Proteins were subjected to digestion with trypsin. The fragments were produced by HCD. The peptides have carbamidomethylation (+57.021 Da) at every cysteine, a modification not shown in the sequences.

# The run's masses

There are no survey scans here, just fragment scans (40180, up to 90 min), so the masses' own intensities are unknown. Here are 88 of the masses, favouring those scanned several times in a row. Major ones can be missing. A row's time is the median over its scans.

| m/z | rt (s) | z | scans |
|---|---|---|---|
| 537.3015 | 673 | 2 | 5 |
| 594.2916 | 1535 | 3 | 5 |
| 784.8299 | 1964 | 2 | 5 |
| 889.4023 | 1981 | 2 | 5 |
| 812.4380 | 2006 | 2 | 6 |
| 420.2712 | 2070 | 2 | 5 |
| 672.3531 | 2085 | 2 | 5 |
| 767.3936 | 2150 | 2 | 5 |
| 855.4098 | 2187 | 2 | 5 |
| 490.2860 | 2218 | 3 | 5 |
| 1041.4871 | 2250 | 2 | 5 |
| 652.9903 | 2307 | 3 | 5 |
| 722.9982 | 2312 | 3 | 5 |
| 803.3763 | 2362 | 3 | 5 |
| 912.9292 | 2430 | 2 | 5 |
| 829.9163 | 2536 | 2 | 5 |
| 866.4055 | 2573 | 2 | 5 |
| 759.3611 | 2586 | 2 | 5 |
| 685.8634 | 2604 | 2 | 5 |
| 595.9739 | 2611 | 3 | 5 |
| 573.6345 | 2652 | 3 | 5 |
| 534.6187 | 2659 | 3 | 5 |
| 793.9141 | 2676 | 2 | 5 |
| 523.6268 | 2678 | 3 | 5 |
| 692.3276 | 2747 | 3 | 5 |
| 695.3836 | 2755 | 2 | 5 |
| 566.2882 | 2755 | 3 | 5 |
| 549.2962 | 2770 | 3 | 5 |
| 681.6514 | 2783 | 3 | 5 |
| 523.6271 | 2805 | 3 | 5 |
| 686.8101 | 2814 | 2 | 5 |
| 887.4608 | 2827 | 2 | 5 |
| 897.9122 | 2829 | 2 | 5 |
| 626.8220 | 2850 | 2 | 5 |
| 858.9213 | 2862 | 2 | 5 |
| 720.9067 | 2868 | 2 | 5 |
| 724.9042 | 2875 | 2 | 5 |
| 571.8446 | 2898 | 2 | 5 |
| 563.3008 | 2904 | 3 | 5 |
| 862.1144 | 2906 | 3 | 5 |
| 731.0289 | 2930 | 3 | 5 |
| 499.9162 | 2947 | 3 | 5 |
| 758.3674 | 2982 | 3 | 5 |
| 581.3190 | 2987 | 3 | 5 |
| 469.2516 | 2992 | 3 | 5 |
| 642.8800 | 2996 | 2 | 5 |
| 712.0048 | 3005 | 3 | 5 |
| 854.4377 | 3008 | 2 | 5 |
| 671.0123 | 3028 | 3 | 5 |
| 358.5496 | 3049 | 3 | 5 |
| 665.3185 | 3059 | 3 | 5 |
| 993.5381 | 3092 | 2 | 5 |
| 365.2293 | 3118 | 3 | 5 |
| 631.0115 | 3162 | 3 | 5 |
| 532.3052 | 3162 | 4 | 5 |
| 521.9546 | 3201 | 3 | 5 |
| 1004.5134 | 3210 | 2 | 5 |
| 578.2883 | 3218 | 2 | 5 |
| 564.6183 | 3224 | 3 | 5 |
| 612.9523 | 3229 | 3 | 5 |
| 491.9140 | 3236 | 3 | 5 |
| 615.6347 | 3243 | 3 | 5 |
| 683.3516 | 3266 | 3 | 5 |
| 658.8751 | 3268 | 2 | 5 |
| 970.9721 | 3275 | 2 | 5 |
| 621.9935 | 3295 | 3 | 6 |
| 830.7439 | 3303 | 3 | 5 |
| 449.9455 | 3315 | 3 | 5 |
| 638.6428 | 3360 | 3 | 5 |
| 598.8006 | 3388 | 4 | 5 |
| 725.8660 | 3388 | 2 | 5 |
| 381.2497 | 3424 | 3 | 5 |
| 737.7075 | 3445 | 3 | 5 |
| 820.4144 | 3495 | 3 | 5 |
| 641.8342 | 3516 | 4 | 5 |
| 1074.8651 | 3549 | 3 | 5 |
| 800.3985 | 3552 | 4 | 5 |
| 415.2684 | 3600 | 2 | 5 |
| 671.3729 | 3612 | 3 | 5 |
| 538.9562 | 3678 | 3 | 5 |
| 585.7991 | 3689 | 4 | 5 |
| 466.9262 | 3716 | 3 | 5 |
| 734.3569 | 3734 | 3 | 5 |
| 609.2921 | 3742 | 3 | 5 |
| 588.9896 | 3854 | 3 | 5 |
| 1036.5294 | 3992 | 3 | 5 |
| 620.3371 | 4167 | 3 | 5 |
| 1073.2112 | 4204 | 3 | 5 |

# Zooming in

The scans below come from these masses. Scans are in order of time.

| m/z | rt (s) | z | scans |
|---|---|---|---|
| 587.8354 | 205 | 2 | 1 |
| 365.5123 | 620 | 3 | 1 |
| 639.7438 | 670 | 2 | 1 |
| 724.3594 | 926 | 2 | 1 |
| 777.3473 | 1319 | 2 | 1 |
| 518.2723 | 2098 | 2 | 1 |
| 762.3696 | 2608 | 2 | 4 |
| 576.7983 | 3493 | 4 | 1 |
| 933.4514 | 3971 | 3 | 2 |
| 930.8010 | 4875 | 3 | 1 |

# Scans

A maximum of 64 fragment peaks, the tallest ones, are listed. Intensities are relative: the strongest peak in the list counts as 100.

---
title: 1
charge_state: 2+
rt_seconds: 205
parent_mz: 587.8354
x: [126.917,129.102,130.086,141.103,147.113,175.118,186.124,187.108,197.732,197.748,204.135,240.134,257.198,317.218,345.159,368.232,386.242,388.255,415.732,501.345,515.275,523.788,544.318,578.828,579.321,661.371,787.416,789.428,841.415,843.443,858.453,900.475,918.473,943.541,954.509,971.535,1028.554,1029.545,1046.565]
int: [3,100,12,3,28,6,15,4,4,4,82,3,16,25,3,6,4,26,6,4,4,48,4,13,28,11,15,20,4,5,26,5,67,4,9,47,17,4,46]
Best hit: KKEQCIALGK
Confidence in the match: almost certain
Peak annotations:
- y1-H2O, 129.102
- y1-NH3, 130.086
- y1, 147.113
- y2-H2O, 186.124
- y2-NH3, 187.108
- y2, 204.135
- b2, 257.198
- y3, 317.218
- int. CIA, 345.159
- b3-H2O, 368.232
- b3, 386.242
- y4, 388.255
- y5, 501.345
- y9-NH3^2, 515.275
- y9^2, 523.788
- precursor-H2O^2, 578.828
- precursor-NH3^2, 579.321
- y6, 661.371
- b6, 787.416
- y7, 789.428
- b7-NH3, 841.415
- b7, 858.453
- y8-H2O, 900.475
- y8, 918.473
- a8, 943.541
- b8-NH3, 954.509
- b8, 971.535
- b9, 1028.554
- y9-NH3, 1029.545
- y9, 1046.565

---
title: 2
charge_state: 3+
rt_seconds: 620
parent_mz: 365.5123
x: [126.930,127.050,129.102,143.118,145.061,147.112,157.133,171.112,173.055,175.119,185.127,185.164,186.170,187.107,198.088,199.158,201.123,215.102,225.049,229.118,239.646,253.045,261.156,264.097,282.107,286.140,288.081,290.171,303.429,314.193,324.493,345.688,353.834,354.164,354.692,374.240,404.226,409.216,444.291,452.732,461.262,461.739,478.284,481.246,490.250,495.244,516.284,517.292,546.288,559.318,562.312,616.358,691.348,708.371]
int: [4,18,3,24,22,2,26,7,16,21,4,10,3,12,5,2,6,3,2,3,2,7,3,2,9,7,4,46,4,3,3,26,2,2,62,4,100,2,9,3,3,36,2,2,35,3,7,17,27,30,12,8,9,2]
Best hit: DGDVETFRR
Confidence in the match: almost certain
Peak annotations:
- a2, 145.061
- b2, 173.055
- y1, 175.119
- int. DV-CO, 187.107
- int. VE-CO, 201.123
- int. DV, 215.102
- int. VE, 229.118
- y3^2, 239.646
- b3, 288.081
- y4^2, 290.171
- y2-NH3, 314.193
- y5-H2O^2, 345.688
- y5^2, 354.692
- y6^2, 404.226
- y7-H2O^2, 452.732
- y3-NH3, 461.262
- y7^2, 461.739
- y3, 478.284
- y8-H2O^2, 481.246
- y8^2, 490.250
- y4-NH3, 562.312
- y5-NH3, 691.348
- y5, 708.371

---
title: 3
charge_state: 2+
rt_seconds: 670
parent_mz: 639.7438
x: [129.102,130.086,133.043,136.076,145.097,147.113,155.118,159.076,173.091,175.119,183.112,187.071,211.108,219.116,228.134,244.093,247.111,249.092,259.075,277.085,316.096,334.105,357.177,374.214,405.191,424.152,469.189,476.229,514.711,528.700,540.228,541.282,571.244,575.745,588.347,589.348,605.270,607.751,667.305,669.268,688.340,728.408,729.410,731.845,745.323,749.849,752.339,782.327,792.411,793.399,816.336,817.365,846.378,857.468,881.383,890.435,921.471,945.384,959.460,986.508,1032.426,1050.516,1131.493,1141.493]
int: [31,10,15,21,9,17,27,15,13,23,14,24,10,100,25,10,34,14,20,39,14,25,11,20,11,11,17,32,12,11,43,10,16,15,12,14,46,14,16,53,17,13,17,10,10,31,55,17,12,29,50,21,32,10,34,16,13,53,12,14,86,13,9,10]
Best hit: GEM[Oxidation]EFEAMM[Dioxidation]R
Confidence in the match: about even
Next best: GEM[Oxidation]EFEAM[Dioxidation]MR, less likely
Too few site-determining ions to place the modification firmly.
Peak annotations (best match):
- a2, 159.076
- y1, 175.119
- b2, 187.071
- b3-H2O, 316.096
- b3, 334.105
- int. M[Oxidation]EF, 424.152
- y3, 469.189
- y4, 540.228
- y5, 669.268
- y6, 816.336
- y7, 945.384

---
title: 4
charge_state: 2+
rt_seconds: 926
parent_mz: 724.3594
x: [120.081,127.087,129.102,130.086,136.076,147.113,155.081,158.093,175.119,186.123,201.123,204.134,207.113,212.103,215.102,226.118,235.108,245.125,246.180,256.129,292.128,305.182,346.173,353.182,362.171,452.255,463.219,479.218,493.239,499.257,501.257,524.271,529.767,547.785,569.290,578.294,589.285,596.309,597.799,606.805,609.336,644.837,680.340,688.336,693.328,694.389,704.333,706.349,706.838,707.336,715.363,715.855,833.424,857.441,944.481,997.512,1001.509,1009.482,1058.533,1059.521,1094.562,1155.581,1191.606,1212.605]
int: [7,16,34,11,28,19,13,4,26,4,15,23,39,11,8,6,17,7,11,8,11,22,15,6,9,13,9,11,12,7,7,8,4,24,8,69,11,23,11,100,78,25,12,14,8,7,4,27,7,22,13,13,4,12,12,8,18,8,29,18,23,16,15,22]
Best hit: AYGPGGSYNKFTGK with an M+1 precursor
Confidence in the match: almost certain
Peak annotations:
- F immonium, 120.081
- int. GP-CO, 127.087
- y1-H2O, 129.102
- y1-NH3, 130.086
- Y immonium, 136.076
- y1, 147.113
- int. GP, 155.081
- y2-H2O, 186.123
- y2, 204.134
- a2, 207.113
- int. GPG, 212.103
- b2, 235.108
- b3, 292.128
- y3, 305.182
- y4, 452.255
- int. SYNK, 493.239
- y9^2, 501.257
- y10^2, 529.767
- y11-H2O^2, 569.290
- y11^2, 578.294
- y12-H2O^2, 597.799
- y12^2, 606.805
- y13^2, 688.336
- y6, 694.389
- y8, 944.481
- y9, 1001.509
- y10, 1058.533
- y11, 1155.581
- y12, 1212.605

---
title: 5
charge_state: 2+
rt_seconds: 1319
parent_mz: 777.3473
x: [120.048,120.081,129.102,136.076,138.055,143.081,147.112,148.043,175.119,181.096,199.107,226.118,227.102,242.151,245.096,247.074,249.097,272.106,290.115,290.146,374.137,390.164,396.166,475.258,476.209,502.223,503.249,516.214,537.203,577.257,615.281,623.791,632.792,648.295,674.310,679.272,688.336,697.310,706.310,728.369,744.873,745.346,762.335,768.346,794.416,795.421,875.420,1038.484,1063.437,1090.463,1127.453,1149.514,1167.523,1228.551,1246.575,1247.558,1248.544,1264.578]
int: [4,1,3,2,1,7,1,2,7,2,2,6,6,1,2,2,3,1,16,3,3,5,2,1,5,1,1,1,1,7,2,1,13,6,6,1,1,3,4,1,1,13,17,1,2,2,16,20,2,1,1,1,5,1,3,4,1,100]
Best hit: AAM[Oxidation]PEYLNATGEDR
Confidence in the match: almost certain
Peak annotations:
- Y immonium, 136.076
- b2, 143.081
- y1, 175.119
- int. PE-CO, 199.107
- b3-CH4SO, 226.118
- int. PE, 227.102
- int. M[Oxidation]P, 245.096
- b3-H2O, 272.106
- b3, 290.115
- y2, 290.146
- int. M[Oxidation]PE, 374.137
- int. PEY, 390.164
- y4, 476.209
- int. PEYL, 503.249
- b5, 516.214
- int. M[Oxidation]PEY, 537.203
- y5, 577.257
- y11-H2O^2, 623.791
- y11^2, 632.792
- y6, 648.295
- y12-CH4SO^2, 674.310
- b6, 679.272
- y12-H2O^2, 697.310
- y12^2, 706.310
- precursor-CH4SO^2, 745.346
- y7, 762.335
- precursor-H2O^2, 768.346
- y8, 875.420
- y9, 1038.484
- y10-H2O, 1149.514
- y10, 1167.523
- y11-H2O, 1246.575
- y11-NH3, 1247.558
- y11, 1264.578

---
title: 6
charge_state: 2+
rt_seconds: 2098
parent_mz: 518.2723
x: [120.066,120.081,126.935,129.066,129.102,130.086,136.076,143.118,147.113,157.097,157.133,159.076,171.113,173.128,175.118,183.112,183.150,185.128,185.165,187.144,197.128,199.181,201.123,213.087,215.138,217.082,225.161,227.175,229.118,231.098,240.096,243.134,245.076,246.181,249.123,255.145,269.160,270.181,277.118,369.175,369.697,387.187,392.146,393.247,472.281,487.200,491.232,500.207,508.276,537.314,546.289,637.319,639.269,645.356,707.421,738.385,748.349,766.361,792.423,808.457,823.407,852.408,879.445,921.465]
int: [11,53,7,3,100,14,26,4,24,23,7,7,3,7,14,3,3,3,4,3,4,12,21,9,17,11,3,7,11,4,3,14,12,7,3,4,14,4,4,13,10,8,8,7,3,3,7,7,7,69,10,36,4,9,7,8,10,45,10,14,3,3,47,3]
Best hit: GVLEEDFVK
Confidence in the match: almost certain
Peak annotations:
- F immonium, 120.081
- a2, 129.102
- y1-NH3, 130.086
- y1, 147.113
- b2, 157.097
- int. LE-CO, 215.138
- int. ED-CO, 217.082
- int. LE, 243.134
- int. ED, 245.076
- y2, 246.181
- b3, 270.181
- int. EDF, 392.146
- y3, 393.247
- int. LEED, 487.200
- y4, 508.276
- y5, 637.319
- y6-H2O, 748.349
- y6, 766.361
- y7, 879.445

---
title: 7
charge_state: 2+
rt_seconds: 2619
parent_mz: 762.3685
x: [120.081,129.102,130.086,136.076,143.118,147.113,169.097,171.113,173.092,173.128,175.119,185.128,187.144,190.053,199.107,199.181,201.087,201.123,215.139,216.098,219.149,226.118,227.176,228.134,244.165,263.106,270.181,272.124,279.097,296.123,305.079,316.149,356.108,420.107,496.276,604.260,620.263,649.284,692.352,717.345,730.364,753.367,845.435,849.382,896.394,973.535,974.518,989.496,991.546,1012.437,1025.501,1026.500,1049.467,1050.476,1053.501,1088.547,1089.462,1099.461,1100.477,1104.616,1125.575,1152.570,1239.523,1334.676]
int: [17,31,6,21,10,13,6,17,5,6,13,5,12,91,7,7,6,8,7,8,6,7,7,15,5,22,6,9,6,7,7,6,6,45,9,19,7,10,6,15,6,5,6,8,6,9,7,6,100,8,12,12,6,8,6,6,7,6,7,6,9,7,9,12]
Best hit: [Acetyl]-M[Oxidation]DDIPTFEEIKK
Confidence in the match: highly likely
Peak annotations:
- F immonium, 120.081
- y1-H2O, 129.102
- y1-NH3, 130.086
- y1, 147.113
- int. PT-CO, 171.113
- b1, 190.053
- int. PT, 199.107
- b2, 305.079
- b3-CH4SO, 356.108
- b3, 420.107
- y8^2, 496.276
- int. PTFEE, 604.260
- int. PTFEEI, 717.345
- precursor-CH4SO^2, 730.364
- precursor-H2O^2, 753.367
- y8-H2O, 973.535
- y8-NH3, 974.518
- y8, 991.546
- y11, 1334.676

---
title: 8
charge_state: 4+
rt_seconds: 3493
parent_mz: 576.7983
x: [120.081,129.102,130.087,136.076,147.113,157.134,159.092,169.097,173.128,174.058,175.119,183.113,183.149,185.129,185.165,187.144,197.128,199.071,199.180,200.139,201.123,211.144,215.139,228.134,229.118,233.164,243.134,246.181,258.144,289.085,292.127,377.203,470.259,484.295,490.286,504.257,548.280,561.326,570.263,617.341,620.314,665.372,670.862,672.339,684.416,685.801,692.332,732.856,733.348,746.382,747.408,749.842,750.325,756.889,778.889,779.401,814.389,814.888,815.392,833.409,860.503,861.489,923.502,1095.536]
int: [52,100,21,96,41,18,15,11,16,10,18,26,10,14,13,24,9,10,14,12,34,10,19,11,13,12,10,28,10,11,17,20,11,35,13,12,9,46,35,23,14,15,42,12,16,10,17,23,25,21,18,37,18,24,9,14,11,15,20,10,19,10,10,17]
Best hit: FREALESEPVNRDILDGDVK with an M+2 precursor
Confidence in the match: highly likely
Peak annotations:
- F immonium, 120.081
- y1-H2O, 129.102
- y1-NH3, 130.087
- y1, 147.113
- y2, 246.181
- b4, 504.257
- b5, 617.341
- y12^2, 670.862
- b6, 746.382
- y14^2, 778.889
- b7, 833.409

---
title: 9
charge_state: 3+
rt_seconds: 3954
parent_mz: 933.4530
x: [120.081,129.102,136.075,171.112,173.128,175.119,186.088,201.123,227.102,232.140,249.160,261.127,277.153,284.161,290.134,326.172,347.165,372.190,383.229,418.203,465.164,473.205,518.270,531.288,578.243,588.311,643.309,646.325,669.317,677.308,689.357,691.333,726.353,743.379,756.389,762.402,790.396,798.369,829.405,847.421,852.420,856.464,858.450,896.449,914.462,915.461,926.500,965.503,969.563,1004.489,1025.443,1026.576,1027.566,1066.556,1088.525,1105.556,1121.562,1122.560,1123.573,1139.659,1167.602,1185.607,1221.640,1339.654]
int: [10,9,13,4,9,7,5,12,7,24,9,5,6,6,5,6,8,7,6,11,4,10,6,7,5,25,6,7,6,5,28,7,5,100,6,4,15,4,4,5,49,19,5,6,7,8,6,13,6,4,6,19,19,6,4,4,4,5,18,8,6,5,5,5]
Best hit: LYEGDLVGPGSIAADSEGTLYTGLADGR with an M+1 precursor
Confidence in the match: almost certain
Peak annotations:
- Y immonium, 136.075
- int. GL, 171.112
- int. SI-CO, 173.128
- y1, 175.119
- int. SI, 201.123
- y2, 232.140
- a2, 249.160
- b2, 277.153
- y3, 347.165
- y4, 418.203
- int. YEGD, 465.164
- y5, 531.288
- b5, 578.243
- y6, 588.311
- y7, 689.357
- b6, 691.333
- a7, 762.402
- b7, 790.396
- b8-H2O, 829.405
- b8, 847.421
- y8, 852.420
- y9, 965.503
- y21^2, 1004.489
- y10, 1066.556
- b11, 1088.525
- y11-H2O, 1105.556
- y11, 1123.573
- y13, 1339.654

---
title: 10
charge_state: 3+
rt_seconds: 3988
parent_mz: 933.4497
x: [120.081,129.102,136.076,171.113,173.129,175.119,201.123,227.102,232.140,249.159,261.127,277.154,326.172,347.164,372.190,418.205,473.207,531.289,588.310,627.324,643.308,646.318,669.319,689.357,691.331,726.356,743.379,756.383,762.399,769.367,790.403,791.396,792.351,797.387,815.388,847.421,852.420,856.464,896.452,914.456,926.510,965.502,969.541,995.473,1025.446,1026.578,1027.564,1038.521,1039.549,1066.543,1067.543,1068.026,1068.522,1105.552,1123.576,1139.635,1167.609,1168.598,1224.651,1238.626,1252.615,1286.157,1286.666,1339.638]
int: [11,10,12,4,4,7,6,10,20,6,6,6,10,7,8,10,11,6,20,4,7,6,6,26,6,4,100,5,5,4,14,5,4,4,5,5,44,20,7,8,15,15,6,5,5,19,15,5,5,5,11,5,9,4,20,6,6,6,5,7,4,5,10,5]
Best hit: LYEGDLVGPGSIAADSEGTLYTGLADGR with an M+1 precursor
Confidence in the match: highly likely
Peak annotations:
- Y immonium, 136.076
- y1, 175.119
- y2, 232.140
- a2, 249.159
- b2, 277.154
- y3, 347.164
- y4, 418.205
- y5, 531.289
- y6, 588.310
- y7, 689.357
- b6, 691.331
- a7, 762.399
- b7, 790.403
- b8, 847.421
- y8, 852.420
- y9, 965.502
- y21-H2O^2, 995.473
- y10, 1066.543
- y10 isotope, 1067.543
- y11-H2O, 1105.552
- y11, 1123.576
- y12, 1252.615
- y13, 1339.638

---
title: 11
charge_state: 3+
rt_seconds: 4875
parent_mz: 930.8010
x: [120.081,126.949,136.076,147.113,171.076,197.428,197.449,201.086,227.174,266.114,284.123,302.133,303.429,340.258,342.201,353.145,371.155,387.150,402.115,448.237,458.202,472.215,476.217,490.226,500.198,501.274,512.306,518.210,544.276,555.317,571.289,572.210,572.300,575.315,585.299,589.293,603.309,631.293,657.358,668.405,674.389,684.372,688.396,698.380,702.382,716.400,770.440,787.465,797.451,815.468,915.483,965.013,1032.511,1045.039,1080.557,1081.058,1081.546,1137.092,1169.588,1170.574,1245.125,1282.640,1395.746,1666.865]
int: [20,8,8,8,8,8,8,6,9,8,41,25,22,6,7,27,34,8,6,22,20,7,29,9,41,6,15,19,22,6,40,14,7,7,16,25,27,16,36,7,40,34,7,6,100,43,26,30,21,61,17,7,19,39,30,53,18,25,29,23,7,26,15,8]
Best hit: [Acetyl]-ASTSELACVYSALILHDDGIAITAEK
Confidence in the match: almost certain
Peak annotations:
- Y immonium, 136.076
- y1, 147.113
- b2, 201.086
- b3-H2O, 284.123
- b3, 302.133
- int. LIL, 340.258
- b4-H2O, 371.155
- y4, 448.237
- b5-H2O, 500.198
- b5, 518.210
- y11^2, 585.299
- b6, 631.293
- y13^2, 698.380
- y17^2, 915.483
- y18^2, 965.013
- y10, 1032.511
- y19^2, 1045.039
- y20^2, 1080.557
- y20^2 isotope, 1081.058
- y21^2, 1137.092
- y11, 1169.588
- y23^2, 1245.125
- y12, 1282.640
- y13, 1395.746

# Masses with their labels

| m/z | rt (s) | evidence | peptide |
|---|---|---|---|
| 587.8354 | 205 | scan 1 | KKEQCIALGK |
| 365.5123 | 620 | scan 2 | DGDVETFRR |
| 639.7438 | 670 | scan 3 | GEM[Oxidation]EFEAMM[Dioxidation]R (site uncertain) |
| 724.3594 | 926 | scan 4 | AYGPGGSYNKFTGK with an M+1 precursor |
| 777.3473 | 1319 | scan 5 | AAM[Oxidation]PEYLNATGEDR |
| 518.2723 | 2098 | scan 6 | GVLEEDFVK |
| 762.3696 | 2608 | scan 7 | [Acetyl]-M[Oxidation]DDIPTFEEIKK |
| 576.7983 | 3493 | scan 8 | FREALESEPVNRDILDGDVK with an M+2 precursor |
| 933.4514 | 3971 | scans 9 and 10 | LYEGDLVGPGSIAADSEGTLYTGLADGR with an M+1 precursor |
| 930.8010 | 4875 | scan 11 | [Acetyl]-ASTSELACVYSALILHDDGIAITAEK |